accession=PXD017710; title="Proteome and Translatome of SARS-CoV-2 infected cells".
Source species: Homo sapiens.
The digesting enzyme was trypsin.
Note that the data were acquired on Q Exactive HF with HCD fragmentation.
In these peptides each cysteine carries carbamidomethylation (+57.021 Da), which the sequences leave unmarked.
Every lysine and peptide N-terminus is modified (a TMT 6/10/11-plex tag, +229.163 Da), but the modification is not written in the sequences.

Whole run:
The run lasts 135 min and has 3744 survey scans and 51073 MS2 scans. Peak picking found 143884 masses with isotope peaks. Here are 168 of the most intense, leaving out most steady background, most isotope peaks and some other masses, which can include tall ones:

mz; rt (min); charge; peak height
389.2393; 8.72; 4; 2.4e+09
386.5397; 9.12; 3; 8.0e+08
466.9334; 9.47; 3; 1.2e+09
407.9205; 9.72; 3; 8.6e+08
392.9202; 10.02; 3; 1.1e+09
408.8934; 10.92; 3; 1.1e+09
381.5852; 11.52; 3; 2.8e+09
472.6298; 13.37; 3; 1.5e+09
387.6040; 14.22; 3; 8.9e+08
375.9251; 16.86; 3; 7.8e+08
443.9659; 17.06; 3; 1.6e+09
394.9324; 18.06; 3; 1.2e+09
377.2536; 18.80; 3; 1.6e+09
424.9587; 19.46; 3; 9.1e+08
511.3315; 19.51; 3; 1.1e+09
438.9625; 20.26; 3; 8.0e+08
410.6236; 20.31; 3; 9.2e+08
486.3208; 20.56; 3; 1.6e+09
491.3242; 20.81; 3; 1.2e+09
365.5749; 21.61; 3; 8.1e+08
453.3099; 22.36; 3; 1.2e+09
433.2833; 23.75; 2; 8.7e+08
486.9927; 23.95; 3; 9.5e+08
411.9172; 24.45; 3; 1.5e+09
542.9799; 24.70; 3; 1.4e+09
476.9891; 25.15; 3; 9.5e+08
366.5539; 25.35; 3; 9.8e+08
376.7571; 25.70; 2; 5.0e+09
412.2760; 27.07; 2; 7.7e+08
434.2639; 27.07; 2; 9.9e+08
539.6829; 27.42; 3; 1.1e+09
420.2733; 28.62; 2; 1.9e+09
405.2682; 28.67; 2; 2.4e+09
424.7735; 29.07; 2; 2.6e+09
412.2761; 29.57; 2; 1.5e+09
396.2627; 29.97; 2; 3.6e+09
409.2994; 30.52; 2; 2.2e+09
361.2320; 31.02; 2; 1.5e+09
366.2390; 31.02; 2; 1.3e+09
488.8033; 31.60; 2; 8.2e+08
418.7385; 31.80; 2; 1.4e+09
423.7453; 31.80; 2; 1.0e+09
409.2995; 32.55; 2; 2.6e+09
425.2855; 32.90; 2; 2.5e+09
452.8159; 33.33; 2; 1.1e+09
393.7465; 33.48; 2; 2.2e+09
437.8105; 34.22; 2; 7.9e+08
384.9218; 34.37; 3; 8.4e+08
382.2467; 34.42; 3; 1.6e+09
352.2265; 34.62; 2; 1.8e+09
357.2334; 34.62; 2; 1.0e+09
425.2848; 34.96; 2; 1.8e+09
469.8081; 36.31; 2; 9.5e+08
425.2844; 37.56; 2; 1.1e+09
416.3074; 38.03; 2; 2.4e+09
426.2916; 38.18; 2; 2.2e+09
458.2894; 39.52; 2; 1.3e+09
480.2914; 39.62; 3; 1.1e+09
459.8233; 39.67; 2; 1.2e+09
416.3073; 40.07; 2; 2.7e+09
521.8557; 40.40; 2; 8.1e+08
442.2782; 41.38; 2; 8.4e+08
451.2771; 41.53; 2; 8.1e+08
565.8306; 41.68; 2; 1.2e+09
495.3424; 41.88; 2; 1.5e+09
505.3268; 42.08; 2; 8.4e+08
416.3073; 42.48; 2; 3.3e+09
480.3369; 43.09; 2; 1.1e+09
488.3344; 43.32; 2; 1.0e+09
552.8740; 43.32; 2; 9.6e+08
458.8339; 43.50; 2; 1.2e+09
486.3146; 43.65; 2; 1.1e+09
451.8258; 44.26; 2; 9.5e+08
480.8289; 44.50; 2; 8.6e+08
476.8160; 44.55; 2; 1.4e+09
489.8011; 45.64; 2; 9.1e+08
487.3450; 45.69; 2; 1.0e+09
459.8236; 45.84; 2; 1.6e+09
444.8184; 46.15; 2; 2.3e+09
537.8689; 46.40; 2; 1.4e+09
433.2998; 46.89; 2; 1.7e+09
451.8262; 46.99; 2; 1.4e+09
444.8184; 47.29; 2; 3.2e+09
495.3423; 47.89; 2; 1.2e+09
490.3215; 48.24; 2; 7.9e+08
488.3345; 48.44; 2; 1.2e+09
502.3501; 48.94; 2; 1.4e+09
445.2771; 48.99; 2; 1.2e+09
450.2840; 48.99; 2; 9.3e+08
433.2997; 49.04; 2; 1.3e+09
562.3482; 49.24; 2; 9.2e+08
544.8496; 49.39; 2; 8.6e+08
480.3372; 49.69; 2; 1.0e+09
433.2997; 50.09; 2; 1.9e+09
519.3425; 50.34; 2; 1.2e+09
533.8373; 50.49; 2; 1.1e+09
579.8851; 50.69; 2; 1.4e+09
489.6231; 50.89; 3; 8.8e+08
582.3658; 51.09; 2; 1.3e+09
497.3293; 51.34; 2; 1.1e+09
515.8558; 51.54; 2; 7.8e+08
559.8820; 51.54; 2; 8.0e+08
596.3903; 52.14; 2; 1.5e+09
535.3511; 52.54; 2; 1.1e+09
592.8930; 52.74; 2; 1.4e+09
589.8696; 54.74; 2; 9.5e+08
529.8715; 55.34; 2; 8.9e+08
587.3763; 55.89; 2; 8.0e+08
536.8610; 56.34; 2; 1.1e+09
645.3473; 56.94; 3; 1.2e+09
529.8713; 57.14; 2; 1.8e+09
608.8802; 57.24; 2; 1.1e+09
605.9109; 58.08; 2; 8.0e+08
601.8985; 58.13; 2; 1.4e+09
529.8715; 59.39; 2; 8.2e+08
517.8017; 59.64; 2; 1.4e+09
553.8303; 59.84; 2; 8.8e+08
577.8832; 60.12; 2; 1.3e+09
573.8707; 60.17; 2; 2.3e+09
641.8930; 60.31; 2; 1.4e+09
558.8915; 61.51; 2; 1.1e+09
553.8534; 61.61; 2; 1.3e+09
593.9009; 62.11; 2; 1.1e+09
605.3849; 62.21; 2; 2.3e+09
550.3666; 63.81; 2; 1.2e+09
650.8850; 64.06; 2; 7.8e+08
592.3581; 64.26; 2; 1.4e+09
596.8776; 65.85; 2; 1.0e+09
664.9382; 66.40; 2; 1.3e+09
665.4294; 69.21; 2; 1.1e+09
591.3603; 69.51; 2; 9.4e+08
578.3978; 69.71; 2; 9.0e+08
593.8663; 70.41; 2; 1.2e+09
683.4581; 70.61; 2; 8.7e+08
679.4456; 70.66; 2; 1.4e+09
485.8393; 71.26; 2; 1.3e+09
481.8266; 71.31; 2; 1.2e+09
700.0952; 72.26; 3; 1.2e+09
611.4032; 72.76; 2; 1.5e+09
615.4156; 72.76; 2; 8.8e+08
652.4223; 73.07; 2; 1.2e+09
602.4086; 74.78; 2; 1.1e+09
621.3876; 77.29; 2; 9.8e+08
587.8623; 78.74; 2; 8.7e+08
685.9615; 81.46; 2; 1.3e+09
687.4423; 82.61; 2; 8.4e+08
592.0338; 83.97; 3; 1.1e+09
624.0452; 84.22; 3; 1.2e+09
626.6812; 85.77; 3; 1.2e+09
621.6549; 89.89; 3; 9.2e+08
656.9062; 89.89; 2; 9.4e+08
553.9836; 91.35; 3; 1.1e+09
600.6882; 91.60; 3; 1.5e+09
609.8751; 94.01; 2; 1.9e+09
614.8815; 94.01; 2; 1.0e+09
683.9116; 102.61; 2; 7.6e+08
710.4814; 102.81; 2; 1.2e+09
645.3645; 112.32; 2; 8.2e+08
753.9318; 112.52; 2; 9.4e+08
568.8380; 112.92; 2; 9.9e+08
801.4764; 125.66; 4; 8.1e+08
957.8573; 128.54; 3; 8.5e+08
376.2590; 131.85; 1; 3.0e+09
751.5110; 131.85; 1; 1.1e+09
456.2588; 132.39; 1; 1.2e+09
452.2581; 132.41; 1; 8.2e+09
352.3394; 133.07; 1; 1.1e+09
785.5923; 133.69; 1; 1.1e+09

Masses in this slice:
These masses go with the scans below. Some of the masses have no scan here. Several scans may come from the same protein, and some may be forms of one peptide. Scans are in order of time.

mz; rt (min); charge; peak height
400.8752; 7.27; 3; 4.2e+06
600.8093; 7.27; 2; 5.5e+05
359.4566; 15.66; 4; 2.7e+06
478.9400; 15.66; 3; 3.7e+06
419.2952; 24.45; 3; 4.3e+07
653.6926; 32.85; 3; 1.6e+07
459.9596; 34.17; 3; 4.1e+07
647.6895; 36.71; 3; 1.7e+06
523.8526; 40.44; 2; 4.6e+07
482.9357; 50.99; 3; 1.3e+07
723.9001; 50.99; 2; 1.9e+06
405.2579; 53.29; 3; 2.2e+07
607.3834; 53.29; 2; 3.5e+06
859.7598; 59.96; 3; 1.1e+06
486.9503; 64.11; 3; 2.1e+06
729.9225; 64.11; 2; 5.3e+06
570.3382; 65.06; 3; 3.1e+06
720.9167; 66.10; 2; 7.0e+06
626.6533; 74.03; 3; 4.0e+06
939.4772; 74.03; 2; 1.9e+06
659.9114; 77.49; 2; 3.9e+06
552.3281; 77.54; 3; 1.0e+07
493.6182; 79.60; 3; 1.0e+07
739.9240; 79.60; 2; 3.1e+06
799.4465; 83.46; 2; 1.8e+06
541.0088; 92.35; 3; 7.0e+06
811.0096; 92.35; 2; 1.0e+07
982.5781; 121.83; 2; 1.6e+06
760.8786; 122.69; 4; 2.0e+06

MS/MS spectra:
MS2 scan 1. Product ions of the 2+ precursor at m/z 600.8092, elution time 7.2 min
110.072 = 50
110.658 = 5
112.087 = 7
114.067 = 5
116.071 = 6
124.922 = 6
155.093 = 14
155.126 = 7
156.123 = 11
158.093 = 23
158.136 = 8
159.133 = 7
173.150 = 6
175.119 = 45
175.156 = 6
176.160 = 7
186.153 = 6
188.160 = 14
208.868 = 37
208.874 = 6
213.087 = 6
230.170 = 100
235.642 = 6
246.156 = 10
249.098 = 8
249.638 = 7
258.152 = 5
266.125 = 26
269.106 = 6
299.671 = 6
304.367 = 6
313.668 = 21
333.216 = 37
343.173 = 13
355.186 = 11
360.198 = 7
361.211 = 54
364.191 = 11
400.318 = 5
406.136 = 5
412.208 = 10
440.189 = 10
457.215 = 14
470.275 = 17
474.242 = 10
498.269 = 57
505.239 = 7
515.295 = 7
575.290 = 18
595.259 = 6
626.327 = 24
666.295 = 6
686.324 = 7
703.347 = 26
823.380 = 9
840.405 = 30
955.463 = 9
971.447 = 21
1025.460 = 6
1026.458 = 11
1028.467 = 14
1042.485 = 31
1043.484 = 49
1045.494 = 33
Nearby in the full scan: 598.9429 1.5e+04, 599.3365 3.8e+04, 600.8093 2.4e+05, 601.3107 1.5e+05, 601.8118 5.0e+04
Ion assignments: tag ion = 230.17, b2 = 498.27, b1 = 361.21, immonium H = 110.07, y1 = 175.12, a1 = 333.22, y7 = 840.41, HQ internal = 266.13, y6 = 703.35, b3 = 626.33, y1-17 = 158.09, y5 = 575.29, a2 = 470.28, y4-17 = 457.22, y3-17 = 343.17, b4^2+ = 364.19, b4-18^2+ = 355.19, y4 = 474.24, y2 = 246.16, b5-18^2+ = 412.21, y7-17 = 823.38, b6 = 955.46, immonium R-17 = 112.09, b7-17^2+ = 505.24, y6-17 = 686.32, y3 = 360.20
Ranking:
#1 MHQTNNAR, very high
From: Dolichyldiphosphatase 1 (DOLPP1, Q86YN1)

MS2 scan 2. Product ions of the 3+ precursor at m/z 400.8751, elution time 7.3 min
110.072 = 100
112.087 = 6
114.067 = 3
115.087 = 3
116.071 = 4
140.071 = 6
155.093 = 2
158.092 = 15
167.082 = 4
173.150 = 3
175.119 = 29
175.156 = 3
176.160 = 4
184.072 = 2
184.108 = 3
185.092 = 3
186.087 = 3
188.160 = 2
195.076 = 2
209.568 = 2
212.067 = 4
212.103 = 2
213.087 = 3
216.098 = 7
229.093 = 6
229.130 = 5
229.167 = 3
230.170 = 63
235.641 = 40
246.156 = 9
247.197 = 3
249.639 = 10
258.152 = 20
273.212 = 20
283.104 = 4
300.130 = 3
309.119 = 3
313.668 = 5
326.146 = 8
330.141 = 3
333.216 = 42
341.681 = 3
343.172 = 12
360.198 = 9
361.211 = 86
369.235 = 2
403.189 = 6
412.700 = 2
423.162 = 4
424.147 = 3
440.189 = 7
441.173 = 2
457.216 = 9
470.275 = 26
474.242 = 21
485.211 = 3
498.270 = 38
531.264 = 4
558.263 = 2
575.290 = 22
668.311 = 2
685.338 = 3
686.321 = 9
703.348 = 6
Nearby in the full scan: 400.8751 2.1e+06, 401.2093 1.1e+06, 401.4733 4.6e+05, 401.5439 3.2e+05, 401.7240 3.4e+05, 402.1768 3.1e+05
The same neutral mass as scan 1, in a different charge state and at about the same time. Recurring here: that scan's b1, b2, y1, y2, y3, y4, y5 and y6.
Ion assignments: immonium H = 110.07, b1 = 361.21, tag ion = 230.17, a1 = 333.22, b2 = 498.27, y1 = 175.12, a2 = 470.28, y5 = 575.29, y4 = 474.24, y1-17 = 158.09, y3-17 = 343.17, b2^2+ = 249.64, y3 = 360.20, y6-17 = 686.32, y4-17 = 457.22, y2 = 246.16, TN internal = 216.10, immonium R-17 = 112.09, y6 = 703.35, NN internal = 229.09, b3^2+ = 313.67, y2-17 = 229.13, NA internal = 186.09, TNN internal = 330.14, y6-18 = 685.34, NNA internal = 300.13, y5-17 = 558.26, b5-17^2+ = 412.70
Ranking:
#1 MHQTNNAR, very high
From: Dolichyldiphosphatase 1 (DOLPP1, Q86YN1)

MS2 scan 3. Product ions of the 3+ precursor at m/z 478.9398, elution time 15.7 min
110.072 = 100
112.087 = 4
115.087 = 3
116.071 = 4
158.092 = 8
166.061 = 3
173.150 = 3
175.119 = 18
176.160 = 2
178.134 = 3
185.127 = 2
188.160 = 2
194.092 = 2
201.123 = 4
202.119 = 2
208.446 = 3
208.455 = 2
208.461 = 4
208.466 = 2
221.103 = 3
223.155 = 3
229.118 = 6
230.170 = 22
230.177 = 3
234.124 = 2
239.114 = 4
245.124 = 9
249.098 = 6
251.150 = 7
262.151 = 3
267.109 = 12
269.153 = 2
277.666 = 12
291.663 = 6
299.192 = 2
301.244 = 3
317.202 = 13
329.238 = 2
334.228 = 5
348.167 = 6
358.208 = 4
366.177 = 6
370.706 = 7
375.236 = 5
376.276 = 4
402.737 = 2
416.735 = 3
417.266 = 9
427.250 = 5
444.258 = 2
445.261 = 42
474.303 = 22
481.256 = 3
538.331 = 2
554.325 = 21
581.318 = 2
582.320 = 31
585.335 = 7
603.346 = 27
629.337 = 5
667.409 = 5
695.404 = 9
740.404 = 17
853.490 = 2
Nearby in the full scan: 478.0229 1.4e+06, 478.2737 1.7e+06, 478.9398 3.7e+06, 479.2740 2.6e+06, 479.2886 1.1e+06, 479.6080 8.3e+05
Ion assignments: immonium H = 110.07, b2 = 445.26, b3 = 582.32, y5 = 603.35, y4 = 474.30, tag ion = 230.17, a3 = 554.33, y1 = 175.12, y6 = 740.40, b1 = 317.20, HE internal = 267.11, a2 = 417.27, b4 = 695.40, y2-17 = 245.12, y1-17 = 158.09, HL internal = 251.15, y5-18 = 585.34, y6^2+ = 370.71, HE-18 internal = 249.10, HEV-18 internal = 348.17, b3^2+ = 291.66, HEV internal = 366.18, EV internal = 229.12, a4 = 667.41, y7^2+ = 427.25, y3 = 375.24, LS internal = 201.12, HE-28 internal = 239.11, y3-17 = 358.21, immonium R-17 = 112.09, b6^2+ = 481.26, y2 = 262.15, HL-28 internal = 223.16, b5^2+ = 416.74, y7 = 853.49
Ranking:
#1 SQHLHEVLSR, very high
From: DNA-directed RNA polymerase I subunit RPA1 (POLR1A, O95602)

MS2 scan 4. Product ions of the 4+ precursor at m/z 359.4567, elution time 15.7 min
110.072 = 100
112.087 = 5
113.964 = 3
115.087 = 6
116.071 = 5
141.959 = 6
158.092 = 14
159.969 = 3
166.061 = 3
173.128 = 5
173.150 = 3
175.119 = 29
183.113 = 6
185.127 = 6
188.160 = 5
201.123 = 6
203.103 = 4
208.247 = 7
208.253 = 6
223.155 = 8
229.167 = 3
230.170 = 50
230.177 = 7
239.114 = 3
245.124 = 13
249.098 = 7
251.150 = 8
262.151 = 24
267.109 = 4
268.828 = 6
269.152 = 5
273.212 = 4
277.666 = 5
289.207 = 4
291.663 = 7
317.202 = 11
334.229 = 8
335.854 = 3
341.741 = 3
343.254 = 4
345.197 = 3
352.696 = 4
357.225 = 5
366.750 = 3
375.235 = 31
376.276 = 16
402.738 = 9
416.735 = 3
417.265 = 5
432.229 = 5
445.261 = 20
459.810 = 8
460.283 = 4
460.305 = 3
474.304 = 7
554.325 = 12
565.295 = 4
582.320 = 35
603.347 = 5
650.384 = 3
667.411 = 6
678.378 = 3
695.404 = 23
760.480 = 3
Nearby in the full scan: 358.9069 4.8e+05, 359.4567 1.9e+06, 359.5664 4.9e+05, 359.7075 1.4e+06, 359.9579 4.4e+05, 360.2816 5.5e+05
Same neutral mass as scan 3, at another charge and at about the same time. The peaks in common include that scan's b3^2+, b4, b5^2+, y1, y2, y3, y4 and y5.
Ion assignments: immonium H = 110.07, tag ion = 230.17, b3 = 582.32, y3 = 375.24, y1 = 175.12, y2 = 262.15, b4 = 695.40, b2 = 445.26, y1-17 = 158.09, y2-17 = 245.12, a3 = 554.33, b1 = 317.20, HL-28 internal = 223.16, HL internal = 251.15, HE-18 internal = 249.10, y4 = 474.30, b3^2+ = 291.66, LS internal = 201.12, a4 = 667.41, LS-18 internal = 183.11, y3-18 = 357.23, a2 = 417.27, y5 = 603.35, LS-28 internal = 173.13, immonium R-17 = 112.09, b3-17 = 565.30, a1 = 289.21, HE internal = 267.11, b4-17 = 678.38, b5^2+ = 416.74, HE-28 internal = 239.11
Ranking:
#1 SQHLHEVLSR, very high
From: DNA-directed RNA polymerase I subunit RPA1 (POLR1A, O95602)

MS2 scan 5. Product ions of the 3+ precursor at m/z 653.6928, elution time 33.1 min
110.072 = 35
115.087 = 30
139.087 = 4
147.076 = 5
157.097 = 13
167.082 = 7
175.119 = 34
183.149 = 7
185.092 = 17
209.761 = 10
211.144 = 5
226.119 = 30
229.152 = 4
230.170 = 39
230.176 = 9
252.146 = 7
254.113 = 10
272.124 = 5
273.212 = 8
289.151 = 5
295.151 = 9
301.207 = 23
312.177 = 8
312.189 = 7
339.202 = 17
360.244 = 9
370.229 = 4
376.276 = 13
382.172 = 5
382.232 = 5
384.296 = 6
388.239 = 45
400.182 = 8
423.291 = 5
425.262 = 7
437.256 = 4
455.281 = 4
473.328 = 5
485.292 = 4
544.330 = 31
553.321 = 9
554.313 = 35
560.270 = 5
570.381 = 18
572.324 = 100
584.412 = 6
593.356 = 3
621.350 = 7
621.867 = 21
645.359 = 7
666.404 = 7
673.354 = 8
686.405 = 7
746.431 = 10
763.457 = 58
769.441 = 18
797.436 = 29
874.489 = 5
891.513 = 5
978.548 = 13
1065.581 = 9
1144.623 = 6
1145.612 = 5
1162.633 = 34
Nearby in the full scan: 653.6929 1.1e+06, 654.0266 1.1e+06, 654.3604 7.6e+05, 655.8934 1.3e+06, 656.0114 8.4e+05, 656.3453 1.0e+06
Ion assignments: b4 = 572.32, y6 = 763.46, b2 = 388.24, tag ion = 230.17, b4-18 = 554.31, immonium H = 110.07, y10 = 1162.63, y1 = 175.12, a4 = 544.33, PQ internal = 226.12, b6 = 797.44, b1 = 301.21, a6 = 769.44, SP internal = 185.09, QPL internal = 339.20, SP-28 internal = 157.10, y8 = 978.55, SPS-18 internal = 254.11, y6-17 = 746.43, y9 = 1065.58, a2 = 360.24, y4 = 553.32, y2-17 = 295.15, a1 = 273.21, y2 = 312.18, QPSS internal = 400.18, y5 = 666.40, SP-18 internal = 167.08, y3 = 425.26, PL-28 internal = 183.15, y10-18 = 1144.62, y7-17 = 874.49, y7 = 891.51, SPS internal = 272.12, y6^2+ = 382.23, PL internal = 211.14, y10-17 = 1145.61, b2-18 = 370.23, b3 = 485.29
Ranking:
#1 ASPSPQPSSQPLQIHR, very high
From: Echinoderm microtubule-associated protein-like 4 (EML4, Q9HC35)

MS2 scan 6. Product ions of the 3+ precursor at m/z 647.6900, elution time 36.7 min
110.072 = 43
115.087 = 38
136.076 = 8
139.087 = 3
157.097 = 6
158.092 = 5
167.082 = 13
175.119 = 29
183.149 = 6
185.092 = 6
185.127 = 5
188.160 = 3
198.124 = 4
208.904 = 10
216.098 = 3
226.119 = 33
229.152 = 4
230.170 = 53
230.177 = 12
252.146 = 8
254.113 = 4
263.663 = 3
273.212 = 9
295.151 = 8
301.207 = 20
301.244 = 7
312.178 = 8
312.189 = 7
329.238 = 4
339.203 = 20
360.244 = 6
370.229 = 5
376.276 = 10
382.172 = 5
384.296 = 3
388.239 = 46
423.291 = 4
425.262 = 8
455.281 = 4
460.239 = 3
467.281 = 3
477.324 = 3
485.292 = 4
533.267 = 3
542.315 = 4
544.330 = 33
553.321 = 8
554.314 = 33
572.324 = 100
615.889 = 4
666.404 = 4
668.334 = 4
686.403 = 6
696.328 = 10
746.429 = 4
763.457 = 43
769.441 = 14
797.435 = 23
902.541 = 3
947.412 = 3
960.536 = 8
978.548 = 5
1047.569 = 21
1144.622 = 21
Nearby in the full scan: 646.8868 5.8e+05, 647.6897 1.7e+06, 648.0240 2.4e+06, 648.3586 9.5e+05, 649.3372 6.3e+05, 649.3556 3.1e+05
Compared with scan 5, this peptide measures about 18.01 Da lighter. The peaks in common include scan 5's b6, y1, y2, y3, y4, y5, y6 and y8. Moved by the same mass: scan 5's y9 to 1047.57, y10 to 1144.62.
Ion assignments: b4 = 572.32, tag ion = 230.17, b2 = 388.24, immonium H = 110.07, y6 = 763.46, a4 = 544.33, PQ internal = 226.12, b4-18 = 554.31, y1 = 175.12, b6 = 797.44, y9 = 1047.57, y10 = 1144.62, b1 = 301.21, QPL internal = 339.20, a6 = 769.44, PS[Dehydrated] internal = 167.08, a1 = 273.21, y4 = 553.32, y8-18 = 960.54, y2-17 = 295.15, y2 = 312.18, y3 = 425.26, a2 = 360.24, SP-28 internal = 157.10, SP internal = 185.09, QPS[Dehydrated]S internal = 382.17, y1-17 = 158.09, b2-18 = 370.23, y8 = 978.55, y6-17 = 746.43, b3 = 485.29, PS[Dehydrated]S internal = 254.11, y5 = 666.40, PQ-28 internal = 198.12, SQ internal = 216.10, b3-18 = 467.28, PS[Dehydrated]-28 internal = 139.09
Ranking:
#1 ASPSPQPS[Dehydrated]SQPLQIHR, moderate
#2 ASPSPQPSS[Dehydrated]QPLQIHR, very low
Same sequence; the site is what is uncertain.
From: Echinoderm microtubule-associated protein-like 4 (EML4, Q9HC35)

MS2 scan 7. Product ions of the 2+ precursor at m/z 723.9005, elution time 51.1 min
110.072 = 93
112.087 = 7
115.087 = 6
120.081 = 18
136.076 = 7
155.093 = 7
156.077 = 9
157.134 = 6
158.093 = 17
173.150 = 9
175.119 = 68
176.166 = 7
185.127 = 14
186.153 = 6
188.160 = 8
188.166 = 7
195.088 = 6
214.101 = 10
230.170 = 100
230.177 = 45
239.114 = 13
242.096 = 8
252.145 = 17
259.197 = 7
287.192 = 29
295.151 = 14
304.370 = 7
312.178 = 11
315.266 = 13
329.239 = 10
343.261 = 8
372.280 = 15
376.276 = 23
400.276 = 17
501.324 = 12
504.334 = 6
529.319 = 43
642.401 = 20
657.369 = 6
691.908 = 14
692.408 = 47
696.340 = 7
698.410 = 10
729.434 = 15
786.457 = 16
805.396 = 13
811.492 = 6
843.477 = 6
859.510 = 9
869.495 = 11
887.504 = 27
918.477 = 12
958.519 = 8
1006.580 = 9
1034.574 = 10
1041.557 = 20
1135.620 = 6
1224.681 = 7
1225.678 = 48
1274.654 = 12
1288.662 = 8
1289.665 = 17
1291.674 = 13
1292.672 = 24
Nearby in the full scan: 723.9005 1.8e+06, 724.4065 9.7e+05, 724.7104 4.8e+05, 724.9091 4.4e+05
Ion assignments: tag ion = 230.17, immonium H = 110.07, y1 = 175.12, b3 = 529.32, b1 = 287.19, b7 = 887.50, b4 = 642.40, immonium F = 120.08, b2 = 400.28, y1-17 = 158.09, b6 = 786.46, a2 = 372.28, b5 = 729.43, y2-17 = 295.15, y7 = 805.40, TH internal = 239.11, y8 = 918.48, a3 = 501.32, y2 = 312.18, b7-18 = 869.50, b8 = 1034.57, a7 = 859.51, a8 = 1006.58, immonium R-17 = 112.09, a1 = 259.20, b9 = 1135.62
Ranking:
#1 GLEISGTFTHR, very high
From: AP-2 complex subunit beta (AP2B1, P63010)

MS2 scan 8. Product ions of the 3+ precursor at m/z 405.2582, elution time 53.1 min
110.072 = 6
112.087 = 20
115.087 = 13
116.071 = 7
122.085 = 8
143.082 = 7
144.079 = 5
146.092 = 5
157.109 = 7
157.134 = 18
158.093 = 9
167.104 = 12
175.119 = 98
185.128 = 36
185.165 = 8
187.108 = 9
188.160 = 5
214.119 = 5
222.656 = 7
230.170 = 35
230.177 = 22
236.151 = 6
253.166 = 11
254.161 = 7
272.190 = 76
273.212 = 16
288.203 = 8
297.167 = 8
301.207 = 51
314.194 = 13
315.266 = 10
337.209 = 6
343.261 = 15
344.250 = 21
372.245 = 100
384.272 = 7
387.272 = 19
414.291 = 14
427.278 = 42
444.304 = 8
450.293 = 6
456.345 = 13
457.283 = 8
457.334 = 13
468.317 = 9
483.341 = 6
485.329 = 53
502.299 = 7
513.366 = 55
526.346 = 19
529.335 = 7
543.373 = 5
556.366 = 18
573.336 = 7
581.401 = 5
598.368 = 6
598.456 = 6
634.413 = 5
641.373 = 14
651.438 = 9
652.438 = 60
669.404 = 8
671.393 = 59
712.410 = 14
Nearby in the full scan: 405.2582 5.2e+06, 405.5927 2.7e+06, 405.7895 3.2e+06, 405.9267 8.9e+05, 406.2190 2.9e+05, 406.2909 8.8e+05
Ion assignments: b2 = 372.25, y1 = 175.12, y4^2+ = 272.19, b5 = 671.39, b3 = 485.33, b1 = 301.21, y3-17 = 427.28, AL internal = 185.13, tag ion = 230.17, a2 = 344.25, immonium R-17 = 112.09, y4-17 = 526.35, AL-28 internal = 157.13, b4 = 556.37, a1 = 273.21, y6-17 = 712.41, y5-17 = 641.37, y2-17 = 314.19, a3 = 457.33, y1-17 = 158.09, y3 = 444.30, y8^2+ = 457.28, y3^2+ = 222.66, y1-18 = 157.11, y4 = 543.37
Ranking:
#1 AALADVLRR, very high
From: Echinoderm microtubule-associated protein-like 4 (EML4, Q9HC35)

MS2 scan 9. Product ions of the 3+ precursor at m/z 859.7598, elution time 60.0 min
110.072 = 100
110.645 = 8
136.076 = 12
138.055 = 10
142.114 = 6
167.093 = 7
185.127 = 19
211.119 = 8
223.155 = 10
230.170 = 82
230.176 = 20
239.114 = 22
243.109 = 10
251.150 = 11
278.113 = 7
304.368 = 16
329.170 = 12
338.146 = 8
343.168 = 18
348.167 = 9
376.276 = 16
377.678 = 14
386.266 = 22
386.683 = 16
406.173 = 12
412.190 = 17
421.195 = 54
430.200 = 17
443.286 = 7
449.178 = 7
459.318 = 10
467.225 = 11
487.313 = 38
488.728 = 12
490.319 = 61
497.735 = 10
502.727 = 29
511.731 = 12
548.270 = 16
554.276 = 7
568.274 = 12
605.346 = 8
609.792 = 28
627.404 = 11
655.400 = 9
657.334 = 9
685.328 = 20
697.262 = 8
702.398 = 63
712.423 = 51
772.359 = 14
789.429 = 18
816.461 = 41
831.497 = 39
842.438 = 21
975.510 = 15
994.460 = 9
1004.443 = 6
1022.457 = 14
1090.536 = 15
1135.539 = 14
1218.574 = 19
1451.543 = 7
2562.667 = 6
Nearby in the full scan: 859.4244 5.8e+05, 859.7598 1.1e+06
Ion assignments: immonium H = 110.07, tag ion = 230.17, y4 = 702.40, y2 = 490.32, b6-18^2+ = 421.20, b7-18^2+ = 502.73, b9-18^2+ = 609.79, TH internal = 239.11, b4 = 685.33, b9-18 = 1218.57, b4^2+ = 343.17, y5 = 789.43, b6^2+ = 430.20, b5^2+ = 386.68, b3 = 548.27, y1 = 376.28, y7 = 1090.54, y6 = 975.51, b8 = 1135.54, b5-18^2+ = 377.68, b7 = 1022.46, b5 = 772.36, b8^2+ = 568.27, immonium Y = 136.08, b7^2+ = 511.73, HL internal = 251.15, THLD internal = 467.23, HL-28 internal = 223.16, a7 = 994.46, a4 = 657.33, y3 = 605.35, TH-28 internal = 211.12, b7-18 = 1004.44
Ranking:
#1 CTGHSSYITHLDWSPDNK isolated at M+1, very high
From: Echinoderm microtubule-associated protein-like 4 (EML4, Q9HC35)

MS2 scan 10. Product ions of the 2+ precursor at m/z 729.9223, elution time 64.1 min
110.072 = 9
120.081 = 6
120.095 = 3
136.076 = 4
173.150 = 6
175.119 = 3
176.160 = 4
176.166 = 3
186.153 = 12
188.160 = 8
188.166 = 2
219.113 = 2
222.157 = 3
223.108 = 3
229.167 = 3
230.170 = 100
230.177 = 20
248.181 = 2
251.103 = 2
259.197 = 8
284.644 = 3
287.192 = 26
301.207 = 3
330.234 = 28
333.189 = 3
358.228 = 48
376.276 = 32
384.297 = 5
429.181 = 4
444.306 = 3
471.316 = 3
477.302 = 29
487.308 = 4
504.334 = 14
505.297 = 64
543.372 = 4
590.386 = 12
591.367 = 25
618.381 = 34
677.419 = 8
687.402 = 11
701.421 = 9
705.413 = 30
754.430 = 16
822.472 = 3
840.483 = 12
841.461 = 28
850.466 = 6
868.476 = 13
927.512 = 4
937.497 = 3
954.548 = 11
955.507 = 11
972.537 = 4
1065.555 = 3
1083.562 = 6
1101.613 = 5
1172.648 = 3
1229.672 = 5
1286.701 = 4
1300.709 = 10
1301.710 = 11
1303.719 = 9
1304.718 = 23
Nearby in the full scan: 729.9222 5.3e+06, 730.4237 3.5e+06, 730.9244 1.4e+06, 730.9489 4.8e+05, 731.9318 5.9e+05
Ion assignments: tag ion = 230.17, b3 = 505.30, b2 = 358.23, b4 = 618.38, y1 = 376.28, b5 = 705.41, a3 = 477.30, a2 = 330.23, y5 = 841.46, b1 = 287.19, y3 = 591.37, y4 = 754.43, y2 = 504.33, b6 = 868.48, a6 = 840.48, a4 = 590.39, y6 = 954.55, b5-18 = 687.40, b7 = 955.51, a1 = 259.20, a5 = 677.42, b6-18 = 850.47, immonium F = 120.08, b8 = 1083.56, y7 = 1101.61, immonium Y = 136.08, y2-17 = 487.31, a7 = 927.51, y8 = 1172.65, SY-28 internal = 223.11, b7-18 = 937.50, b8-18 = 1065.56, AF internal = 219.11, SY internal = 251.10
Ranking:
#1 GAFLSYSQK, very high
From: DNA-directed RNA polymerase I subunit RPA1 (POLR1A, O95602)

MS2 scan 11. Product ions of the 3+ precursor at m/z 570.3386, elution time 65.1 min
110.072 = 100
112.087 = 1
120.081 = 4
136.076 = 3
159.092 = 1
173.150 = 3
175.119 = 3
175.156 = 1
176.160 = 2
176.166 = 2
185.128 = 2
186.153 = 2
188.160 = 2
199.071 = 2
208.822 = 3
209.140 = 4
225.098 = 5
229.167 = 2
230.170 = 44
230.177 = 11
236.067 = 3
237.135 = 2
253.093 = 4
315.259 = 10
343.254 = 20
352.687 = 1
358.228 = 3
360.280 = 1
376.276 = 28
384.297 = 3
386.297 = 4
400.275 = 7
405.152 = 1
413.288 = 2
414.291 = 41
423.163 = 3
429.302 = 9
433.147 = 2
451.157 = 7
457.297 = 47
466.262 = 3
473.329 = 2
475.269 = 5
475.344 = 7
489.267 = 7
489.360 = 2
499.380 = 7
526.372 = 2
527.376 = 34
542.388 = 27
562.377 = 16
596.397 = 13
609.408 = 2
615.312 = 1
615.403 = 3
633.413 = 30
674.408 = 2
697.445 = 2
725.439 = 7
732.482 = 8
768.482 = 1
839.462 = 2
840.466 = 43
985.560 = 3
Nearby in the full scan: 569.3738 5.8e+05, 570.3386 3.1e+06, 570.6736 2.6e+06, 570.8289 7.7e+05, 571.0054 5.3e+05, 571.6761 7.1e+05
Ion assignments: immonium H = 110.07, tag ion = 230.17, b6 = 840.47, b2 = 414.29, b3 = 527.38, y4 = 633.41, y1 = 376.28, b1 = 343.25, y3 = 562.38, b4 = 596.40, a1 = 315.26, y5 = 732.48, y2 = 475.34, b7^2+ = 489.27, S[Dehydrated]EDH internal = 451.16, b5 = 725.44, a3 = 499.38, DH-28 internal = 225.10, a2 = 386.30, DH internal = 253.09, HV-28 internal = 209.14, y5-17^2+ = 358.23, y4-18 = 615.40, HV internal = 237.14, S[Dehydrated]E internal = 199.07, a5 = 697.45, AI internal = 185.13
Ranking:
#1 LAIS[Dehydrated]EDHVASVK, high
From: Echinoderm microtubule-associated protein-like 4 (EML4, Q9HC35)

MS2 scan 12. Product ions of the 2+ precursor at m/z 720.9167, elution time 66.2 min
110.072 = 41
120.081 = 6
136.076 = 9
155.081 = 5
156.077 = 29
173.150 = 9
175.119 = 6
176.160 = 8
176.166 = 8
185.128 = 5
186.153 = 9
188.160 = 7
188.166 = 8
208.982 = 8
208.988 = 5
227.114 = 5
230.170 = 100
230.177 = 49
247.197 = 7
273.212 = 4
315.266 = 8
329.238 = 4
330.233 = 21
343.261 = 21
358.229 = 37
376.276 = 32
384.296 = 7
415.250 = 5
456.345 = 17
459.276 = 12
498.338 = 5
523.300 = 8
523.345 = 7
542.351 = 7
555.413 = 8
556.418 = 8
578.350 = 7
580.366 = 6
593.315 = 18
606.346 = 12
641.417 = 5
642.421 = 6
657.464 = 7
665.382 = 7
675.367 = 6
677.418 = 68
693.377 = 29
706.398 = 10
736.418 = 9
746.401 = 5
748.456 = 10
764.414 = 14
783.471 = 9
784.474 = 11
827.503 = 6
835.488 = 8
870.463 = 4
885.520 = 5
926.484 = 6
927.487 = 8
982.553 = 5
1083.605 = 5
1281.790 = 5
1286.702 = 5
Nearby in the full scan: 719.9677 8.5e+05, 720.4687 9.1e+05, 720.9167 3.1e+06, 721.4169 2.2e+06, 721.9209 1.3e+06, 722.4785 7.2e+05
Ion assignments: tag ion = 230.17, y4 = 677.42, b1 = 358.23, y1 = 376.28, b4 = 693.38, a1 = 330.23, b5 = 764.41, b3 = 606.35, b2 = 459.28, y5 = 748.46, a5 = 736.42, y6 = 835.49, a3 = 578.35, y2 = 523.35, a4 = 665.38, b4-18 = 675.37, y3 = 580.37, immonium F = 120.08, y8 = 1083.61, b5-18 = 746.40, y7 = 982.55
Ranking:
#1 QTFSAPGFK, very high
From: Autophagy-related protein 16-1 (ATG16L1, Q676U5)

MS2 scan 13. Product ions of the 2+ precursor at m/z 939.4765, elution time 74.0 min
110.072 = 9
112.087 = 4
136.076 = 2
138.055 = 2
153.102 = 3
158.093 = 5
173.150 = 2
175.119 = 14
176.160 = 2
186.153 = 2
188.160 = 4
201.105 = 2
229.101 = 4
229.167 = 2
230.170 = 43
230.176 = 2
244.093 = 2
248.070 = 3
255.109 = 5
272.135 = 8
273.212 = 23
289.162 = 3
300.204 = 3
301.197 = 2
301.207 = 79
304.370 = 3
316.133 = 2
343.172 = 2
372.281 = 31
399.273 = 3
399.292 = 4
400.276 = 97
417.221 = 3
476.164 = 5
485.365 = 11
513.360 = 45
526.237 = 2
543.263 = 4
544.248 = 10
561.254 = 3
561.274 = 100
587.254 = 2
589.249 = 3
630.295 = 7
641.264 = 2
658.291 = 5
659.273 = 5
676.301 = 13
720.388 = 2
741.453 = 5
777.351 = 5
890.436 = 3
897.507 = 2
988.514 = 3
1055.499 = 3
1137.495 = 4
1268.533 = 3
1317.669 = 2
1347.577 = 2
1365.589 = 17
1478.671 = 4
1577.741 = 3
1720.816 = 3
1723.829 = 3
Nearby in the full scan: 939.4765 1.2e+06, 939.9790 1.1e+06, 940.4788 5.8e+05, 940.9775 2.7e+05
Ion assignments: y6 = 561.27, b2 = 400.28, b1 = 301.21, b3 = 513.36, tag ion = 230.17, a2 = 372.28, a1 = 273.21, y13 = 1365.59, y1 = 175.12, y7 = 676.30, a3 = 485.37, y6-17 = 544.25, y2-17 = 272.14, y7-17 = 659.27, y7-18 = 658.29, y8 = 777.35, y1-17 = 158.09, PMSC internal = 476.16, b5 = 741.45, y11 = 1137.50, y6-18 = 543.26, immonium R-17 = 112.09, y14 = 1478.67, PM internal = 229.10, b7 = 988.51, y12 = 1268.53, SC internal = 248.07, PMSCI internal = 589.25, y2 = 289.16, y4 = 417.22, y9 = 890.44, y15 = 1577.74, PM-28 internal = 201.11, PMS internal = 316.13, y3-17 = 343.17, y13-18 = 1347.58, b10 = 1317.67
Ranking:
#1 AVIPMSCITN[Deamidated]GSGANR, very high
From: Echinoderm microtubule-associated protein-like 4 (EML4, Q9HC35)

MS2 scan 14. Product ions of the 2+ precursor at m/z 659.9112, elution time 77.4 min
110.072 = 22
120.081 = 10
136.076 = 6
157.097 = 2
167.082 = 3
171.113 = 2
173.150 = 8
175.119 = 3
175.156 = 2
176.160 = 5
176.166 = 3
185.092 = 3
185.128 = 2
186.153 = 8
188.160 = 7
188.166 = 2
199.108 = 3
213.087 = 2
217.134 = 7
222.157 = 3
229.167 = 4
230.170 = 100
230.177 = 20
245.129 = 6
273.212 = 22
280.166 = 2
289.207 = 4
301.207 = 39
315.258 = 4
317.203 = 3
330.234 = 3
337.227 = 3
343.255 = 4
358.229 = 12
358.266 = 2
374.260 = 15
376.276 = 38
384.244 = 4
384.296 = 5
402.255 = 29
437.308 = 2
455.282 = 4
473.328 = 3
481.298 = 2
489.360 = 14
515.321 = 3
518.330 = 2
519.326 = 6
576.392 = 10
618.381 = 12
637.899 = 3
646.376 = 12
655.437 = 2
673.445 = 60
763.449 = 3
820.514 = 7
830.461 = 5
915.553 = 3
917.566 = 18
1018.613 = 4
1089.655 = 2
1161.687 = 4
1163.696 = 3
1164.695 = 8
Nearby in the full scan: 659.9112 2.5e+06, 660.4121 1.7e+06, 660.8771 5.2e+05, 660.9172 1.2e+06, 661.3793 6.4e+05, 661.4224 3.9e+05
Ion assignments: tag ion = 230.17, y4 = 673.45, b1 = 301.21, y1 = 376.28, b2 = 402.26, a1 = 273.21, y6 = 917.57, a2 = 374.26, y2 = 489.36, b4 = 646.38, a4 = 618.38, immonium F = 120.08, y3 = 576.39, y5 = 820.51, PF-28 internal = 217.13, PF internal = 245.13, b6 = 830.46, b2-18 = 384.24, y7 = 1018.61, PS internal = 185.09, PS-18 internal = 167.08, y4^2+ = 337.23, TP internal = 199.11, TP-28 internal = 171.11, y4-18 = 655.44, PS-28 internal = 157.10, y1-18 = 358.27, b3-18 = 481.30
Ranking:
#1 ATPFPSLK, very high
From: MAP kinase-activating death domain protein (MADD, Q8WXG6)

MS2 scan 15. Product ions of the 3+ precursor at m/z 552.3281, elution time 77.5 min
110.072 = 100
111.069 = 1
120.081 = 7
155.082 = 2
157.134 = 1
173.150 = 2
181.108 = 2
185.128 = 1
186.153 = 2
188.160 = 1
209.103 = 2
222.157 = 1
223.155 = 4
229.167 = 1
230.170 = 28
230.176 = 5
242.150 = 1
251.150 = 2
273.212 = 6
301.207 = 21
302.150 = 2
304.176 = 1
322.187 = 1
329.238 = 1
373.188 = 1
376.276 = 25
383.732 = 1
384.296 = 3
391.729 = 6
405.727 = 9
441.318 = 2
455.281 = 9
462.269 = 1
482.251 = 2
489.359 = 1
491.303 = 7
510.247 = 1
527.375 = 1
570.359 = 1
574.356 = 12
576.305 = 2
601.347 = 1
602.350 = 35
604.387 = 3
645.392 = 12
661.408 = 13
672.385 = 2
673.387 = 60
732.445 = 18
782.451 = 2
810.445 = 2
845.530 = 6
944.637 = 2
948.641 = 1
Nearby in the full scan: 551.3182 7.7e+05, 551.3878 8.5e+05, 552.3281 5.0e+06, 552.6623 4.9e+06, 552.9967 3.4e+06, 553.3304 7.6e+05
Ion assignments: immonium H = 110.07, b5 = 673.39, b4 = 602.35, tag ion = 230.17, y1 = 376.28, b1 = 301.21, y5 = 732.45, y4 = 661.41, a5 = 645.39, a4 = 574.36, b3 = 455.28, b6^2+ = 405.73, immonium F = 120.08, y2 = 491.30, y6 = 845.53, a1 = 273.21, HL-28 internal = 223.16, y3 = 604.39, PGF internal = 302.15, HL internal = 251.15, b6 = 810.45, AH-28 internal = 181.11, AH internal = 209.10, PG internal = 155.08, a6 = 782.45, LA internal = 185.13, PGFA internal = 373.19, LA-28 internal = 157.13, LAG internal = 242.15, b7^2+ = 462.27, AHL internal = 322.19, PGFAH internal = 510.25
Ranking:
#1 APGFAHLAGLDK, very high
From: NADH dehydrogenase [ubiquinone] iron-sulfur protein 2, mitochondrial (NDUFS2, O75306)

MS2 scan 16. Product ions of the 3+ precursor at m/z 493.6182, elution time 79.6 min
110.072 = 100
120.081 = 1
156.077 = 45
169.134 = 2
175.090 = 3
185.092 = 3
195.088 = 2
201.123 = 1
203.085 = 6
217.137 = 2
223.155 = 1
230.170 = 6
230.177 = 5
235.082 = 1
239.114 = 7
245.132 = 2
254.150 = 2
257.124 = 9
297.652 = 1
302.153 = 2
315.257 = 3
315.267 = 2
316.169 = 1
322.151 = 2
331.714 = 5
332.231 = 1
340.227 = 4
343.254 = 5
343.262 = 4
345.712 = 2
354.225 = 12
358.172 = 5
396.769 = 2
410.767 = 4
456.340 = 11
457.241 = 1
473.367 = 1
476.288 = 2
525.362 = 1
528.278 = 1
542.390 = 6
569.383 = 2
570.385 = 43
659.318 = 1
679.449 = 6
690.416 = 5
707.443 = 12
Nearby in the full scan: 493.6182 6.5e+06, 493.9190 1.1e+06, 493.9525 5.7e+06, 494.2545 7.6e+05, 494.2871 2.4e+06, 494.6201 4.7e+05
Ion assignments: immonium H = 110.07, y1 = 156.08, b3 = 570.39, b4^2+ = 354.23, b4 = 707.44, b2 = 456.34, y2 = 257.12, y2-18 = 239.11, a3 = 542.39, a4 = 679.45, tag ion = 230.17, MA internal = 203.09, b1 = 343.25, b4-17 = 690.42, y3 = 358.17, b5^2+ = 410.77, a1 = 315.26, MA-28 internal = 175.09, IM internal = 245.13, b4-17^2+ = 345.71, b6^2+ = 476.29, MAV internal = 302.15, IM-28 internal = 217.14, y6 = 659.32, y5 = 528.28, IMA internal = 316.17, VT internal = 201.12, y4 = 457.24
Ranking:
#1 LLNHIMAVTTH, very high
From: NADH dehydrogenase [ubiquinone] iron-sulfur protein 2, mitochondrial (NDUFS2, O75306)

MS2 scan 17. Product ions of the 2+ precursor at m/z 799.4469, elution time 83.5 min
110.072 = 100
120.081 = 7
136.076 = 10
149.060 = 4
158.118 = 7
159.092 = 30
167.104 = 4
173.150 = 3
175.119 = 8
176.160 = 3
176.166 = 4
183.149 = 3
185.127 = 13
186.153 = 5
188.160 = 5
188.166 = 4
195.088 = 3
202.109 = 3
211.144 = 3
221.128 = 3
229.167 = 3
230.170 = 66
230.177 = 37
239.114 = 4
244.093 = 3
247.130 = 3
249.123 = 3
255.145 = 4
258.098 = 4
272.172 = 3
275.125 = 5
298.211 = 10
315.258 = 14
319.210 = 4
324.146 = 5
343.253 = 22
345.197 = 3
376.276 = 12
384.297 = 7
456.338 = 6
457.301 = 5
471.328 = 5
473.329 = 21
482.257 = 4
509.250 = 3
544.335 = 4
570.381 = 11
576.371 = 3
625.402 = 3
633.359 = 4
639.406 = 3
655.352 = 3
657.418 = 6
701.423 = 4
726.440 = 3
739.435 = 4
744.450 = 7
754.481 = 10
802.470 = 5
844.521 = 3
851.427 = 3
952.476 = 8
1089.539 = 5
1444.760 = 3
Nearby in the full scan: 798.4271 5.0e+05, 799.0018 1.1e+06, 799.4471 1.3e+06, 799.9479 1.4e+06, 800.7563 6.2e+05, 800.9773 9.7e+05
Ion assignments: tag ion = 230.17, b1 = 343.25, y2 = 473.33, a1 = 315.26, y1 = 376.28, b3 = 570.38, immonium Y = 136.08, b2 = 456.34, b5 = 802.47, y3 = 633.36, b4 = 701.42
Ranking:
#1 LINMTYCPK, very high
From: MAP kinase-activating death domain protein (MADD, Q8WXG6)

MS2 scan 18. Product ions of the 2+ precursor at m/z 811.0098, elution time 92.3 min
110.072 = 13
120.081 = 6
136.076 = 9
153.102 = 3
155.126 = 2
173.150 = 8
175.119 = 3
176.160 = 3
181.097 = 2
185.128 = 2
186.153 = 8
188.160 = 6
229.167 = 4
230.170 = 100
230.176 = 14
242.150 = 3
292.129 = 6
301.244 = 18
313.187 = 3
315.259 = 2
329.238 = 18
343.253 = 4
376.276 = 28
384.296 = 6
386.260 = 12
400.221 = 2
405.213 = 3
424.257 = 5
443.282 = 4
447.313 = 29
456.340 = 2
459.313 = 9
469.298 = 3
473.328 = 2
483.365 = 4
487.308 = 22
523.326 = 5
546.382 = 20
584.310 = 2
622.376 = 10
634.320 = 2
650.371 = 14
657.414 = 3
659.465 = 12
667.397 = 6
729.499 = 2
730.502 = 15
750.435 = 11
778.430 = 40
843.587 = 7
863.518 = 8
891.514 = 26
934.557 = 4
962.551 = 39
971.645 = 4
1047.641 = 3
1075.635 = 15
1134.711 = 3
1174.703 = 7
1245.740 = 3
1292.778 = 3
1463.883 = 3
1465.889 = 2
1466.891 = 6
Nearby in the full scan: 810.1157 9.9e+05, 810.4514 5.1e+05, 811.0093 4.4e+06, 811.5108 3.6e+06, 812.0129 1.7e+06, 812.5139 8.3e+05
Ion assignments: tag ion = 230.17, b5 = 778.43, b7 = 962.55, y2 = 447.31, y1 = 376.28, b6 = 891.51, b3 = 487.31, y3 = 546.38, a1 = 301.24, b1 = 329.24, y5 = 730.50, b8 = 1075.64, b4 = 650.37, y4 = 659.47, b2 = 386.26, a5 = 750.44, a4 = 622.38, a3 = 459.31, immonium Y = 136.08, a6 = 863.52, y6 = 843.59, b9 = 1174.70, YQ internal = 292.13, a7 = 934.56, y7 = 971.65, y10 = 1292.78, a8 = 1047.64, QLA internal = 313.19, b3-18 = 469.30, QL internal = 242.15, b10 = 1245.74, y8 = 1134.71, YQL internal = 405.21, LA internal = 185.13
Ranking:
#1 VGTYQLAIVAK, very high
From: Methylthioribose-1-phosphate isomerase (MRI1, Q9BV20)

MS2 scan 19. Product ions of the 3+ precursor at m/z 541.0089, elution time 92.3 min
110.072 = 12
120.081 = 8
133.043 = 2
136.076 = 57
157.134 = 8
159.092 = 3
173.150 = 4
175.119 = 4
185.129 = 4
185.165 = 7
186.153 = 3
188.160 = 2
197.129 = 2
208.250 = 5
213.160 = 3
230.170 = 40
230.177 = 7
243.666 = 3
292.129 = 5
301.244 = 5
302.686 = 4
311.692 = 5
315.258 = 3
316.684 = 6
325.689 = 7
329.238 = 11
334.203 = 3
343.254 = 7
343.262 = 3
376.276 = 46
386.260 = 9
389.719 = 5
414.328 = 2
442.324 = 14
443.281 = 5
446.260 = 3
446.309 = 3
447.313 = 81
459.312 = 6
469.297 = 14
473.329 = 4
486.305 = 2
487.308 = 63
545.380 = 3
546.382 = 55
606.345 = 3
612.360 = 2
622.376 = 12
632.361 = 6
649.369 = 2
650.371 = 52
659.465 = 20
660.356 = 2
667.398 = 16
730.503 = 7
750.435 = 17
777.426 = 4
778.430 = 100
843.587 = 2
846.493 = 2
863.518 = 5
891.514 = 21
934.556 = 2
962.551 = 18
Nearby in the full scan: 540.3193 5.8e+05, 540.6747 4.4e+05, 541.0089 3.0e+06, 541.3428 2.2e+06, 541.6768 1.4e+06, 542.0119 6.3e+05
Same neutral mass as scan 18, at another charge and at about the same time. Recurring here: scan 18's b6, b7, y1, y2, y3, y4, y5 and y6.
Ion assignments: b5 = 778.43, y2 = 447.31, b3 = 487.31, immonium Y = 136.08, y3 = 546.38, b4 = 650.37, y1 = 376.28, tag ion = 230.17, b6 = 891.51, y4 = 659.47, b7 = 962.55, a5 = 750.44, b3-18 = 469.30, a4 = 622.38, b1 = 329.24, b2 = 386.26, LA-28 internal = 157.13, y5 = 730.50, IV-28 internal = 185.17, a3 = 459.31, b4-18 = 632.36, a1 = 301.24, YQ internal = 292.13, a6 = 863.52, LA internal = 185.13, IV internal = 213.16, a7 = 934.56, y6 = 843.59
Ranking:
#1 VGTYQLAIVAK, very high
From: Methylthioribose-1-phosphate isomerase (MRI1, Q9BV20)

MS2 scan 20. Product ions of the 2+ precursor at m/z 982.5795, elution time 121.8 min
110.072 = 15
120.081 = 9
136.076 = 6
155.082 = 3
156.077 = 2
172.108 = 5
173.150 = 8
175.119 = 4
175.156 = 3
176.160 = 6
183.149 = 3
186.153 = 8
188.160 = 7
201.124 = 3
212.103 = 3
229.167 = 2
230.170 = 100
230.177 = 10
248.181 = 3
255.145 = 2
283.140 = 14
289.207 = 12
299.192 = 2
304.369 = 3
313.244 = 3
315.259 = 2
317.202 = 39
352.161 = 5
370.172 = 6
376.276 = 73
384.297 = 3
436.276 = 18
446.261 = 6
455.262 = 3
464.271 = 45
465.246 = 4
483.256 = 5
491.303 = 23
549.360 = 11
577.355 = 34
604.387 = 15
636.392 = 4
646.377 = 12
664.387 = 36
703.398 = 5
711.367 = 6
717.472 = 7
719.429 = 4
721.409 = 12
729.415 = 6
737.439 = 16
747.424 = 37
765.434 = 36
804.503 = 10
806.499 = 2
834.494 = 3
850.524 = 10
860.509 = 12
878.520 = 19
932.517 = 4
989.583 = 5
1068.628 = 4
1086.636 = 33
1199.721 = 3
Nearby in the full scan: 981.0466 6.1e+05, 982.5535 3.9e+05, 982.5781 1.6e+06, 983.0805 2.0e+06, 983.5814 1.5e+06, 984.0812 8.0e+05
Ion assignments: tag ion = 230.17, y1 = 376.28, b2 = 464.27, b1 = 317.20, b5-18 = 747.42, b5 = 765.43, b4 = 664.39, b3 = 577.36, y8 = 1086.64, y2 = 491.30, b6 = 878.52, a2 = 436.28, a5 = 737.44, y3 = 604.39, PGQ internal = 283.14, b4-18 = 646.38, b6-18 = 860.51, a1 = 289.21, a3 = 549.36, y5 = 804.50, a6 = 850.52, immonium F = 120.08, y4 = 717.47, b2-18 = 446.26, PGQS internal = 370.17, y7 = 989.58, PGQSL internal = 483.26, a4 = 636.39, y8-18 = 1068.63, PG internal = 155.08, y9 = 1199.72, LS internal = 201.12
Ranking:
#1 SFLSTLPGQSLIDK, very high
From: DNA-directed RNA polymerase I subunit RPA1 (POLR1A, O95602)

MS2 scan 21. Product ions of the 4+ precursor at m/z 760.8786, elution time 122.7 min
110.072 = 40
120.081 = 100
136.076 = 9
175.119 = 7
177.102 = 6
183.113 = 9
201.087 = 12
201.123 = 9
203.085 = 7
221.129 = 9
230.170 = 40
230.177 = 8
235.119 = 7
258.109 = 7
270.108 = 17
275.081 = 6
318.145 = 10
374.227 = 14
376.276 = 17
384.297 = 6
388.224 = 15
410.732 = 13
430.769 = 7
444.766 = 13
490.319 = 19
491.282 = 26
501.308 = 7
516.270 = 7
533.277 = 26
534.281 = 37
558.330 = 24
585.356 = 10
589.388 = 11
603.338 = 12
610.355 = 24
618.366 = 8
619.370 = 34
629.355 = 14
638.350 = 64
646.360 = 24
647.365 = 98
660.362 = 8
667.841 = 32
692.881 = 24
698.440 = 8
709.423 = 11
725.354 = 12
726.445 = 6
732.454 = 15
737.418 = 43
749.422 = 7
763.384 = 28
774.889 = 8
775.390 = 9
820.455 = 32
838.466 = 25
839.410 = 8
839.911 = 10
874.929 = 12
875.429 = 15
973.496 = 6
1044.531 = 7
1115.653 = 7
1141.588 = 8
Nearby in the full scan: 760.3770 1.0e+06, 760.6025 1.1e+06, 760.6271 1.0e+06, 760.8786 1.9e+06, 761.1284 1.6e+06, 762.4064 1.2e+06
Ion assignments: no assignments
Ranking: unknown

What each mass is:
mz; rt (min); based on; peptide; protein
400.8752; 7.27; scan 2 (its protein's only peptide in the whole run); MHQTNNAR; DOLPP1 (rests on one peptide)
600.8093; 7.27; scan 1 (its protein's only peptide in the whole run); MHQTNNAR; DOLPP1 (rests on one peptide)
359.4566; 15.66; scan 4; SQHLHEVLSR; POLR1A
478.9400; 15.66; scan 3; SQHLHEVLSR; POLR1A
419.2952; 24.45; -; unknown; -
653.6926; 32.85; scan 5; ASPSPQPSSQPLQIHR; EML4
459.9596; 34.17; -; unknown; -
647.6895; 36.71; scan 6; ASPSPQPS[Dehydrated]SQPLQIHR (site uncertain); EML4
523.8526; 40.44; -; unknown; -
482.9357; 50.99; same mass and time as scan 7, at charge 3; GLEISGTFTHR; AP2B1
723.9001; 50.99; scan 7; GLEISGTFTHR; AP2B1
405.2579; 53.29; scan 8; AALADVLRR; EML4
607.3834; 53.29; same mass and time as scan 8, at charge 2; AALADVLRR; EML4
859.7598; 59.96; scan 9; CTGHSSYITHLDWSPDNK isolated at M+1; EML4
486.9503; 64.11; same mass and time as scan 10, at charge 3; GAFLSYSQK; POLR1A
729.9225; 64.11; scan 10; GAFLSYSQK; POLR1A
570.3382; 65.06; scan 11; LAIS[Dehydrated]EDHVASVK; EML4
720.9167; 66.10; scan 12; QTFSAPGFK; ATG16L1
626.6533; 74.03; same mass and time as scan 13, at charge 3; AVIPMSCITN[Deamidated]GSGANR; EML4
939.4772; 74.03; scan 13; AVIPMSCITN[Deamidated]GSGANR; EML4
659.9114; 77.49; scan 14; ATPFPSLK; MADD
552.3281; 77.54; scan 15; APGFAHLAGLDK; NDUFS2
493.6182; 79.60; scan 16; LLNHIMAVTTH; NDUFS2
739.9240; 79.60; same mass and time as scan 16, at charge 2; LLNHIMAVTTH; NDUFS2
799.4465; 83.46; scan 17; LINMTYCPK; MADD
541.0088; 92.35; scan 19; VGTYQLAIVAK; MRI1
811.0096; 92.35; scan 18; VGTYQLAIVAK; MRI1
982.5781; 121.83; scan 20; SFLSTLPGQSLIDK; POLR1A
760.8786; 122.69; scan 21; unknown; -

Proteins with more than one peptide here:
- Scans 3, 4, 10 and 20: 3 peptides of DNA-directed RNA polymerase I subunit RPA1 (POLR1A, O95602). These scans cover residues 373-386, 1050-1059 and 1087-1095 of its 1720 residues.
- Scans 5, 6, 8, 9, 11 and 13: 5 peptides of Echinoderm microtubule-associated protein-like 4 (EML4, Q9HC35). These scans cover residues 43-63, 76-91, 143-158 and 717-734 of its 981 residues.
- Scans 14 and 17: 2 peptides of MAP kinase-activating death domain protein (MADD, Q8WXG6). These scans cover residues 877-884 and 1483-1491 of its 1647 residues.
- Scans 15 and 16: 2 peptides of NADH dehydrogenase [ubiquinone] iron-sulfur protein 2, mitochondrial (NDUFS2, O75306). These scans cover residues 180-190 and 426-437 of its 463 residues.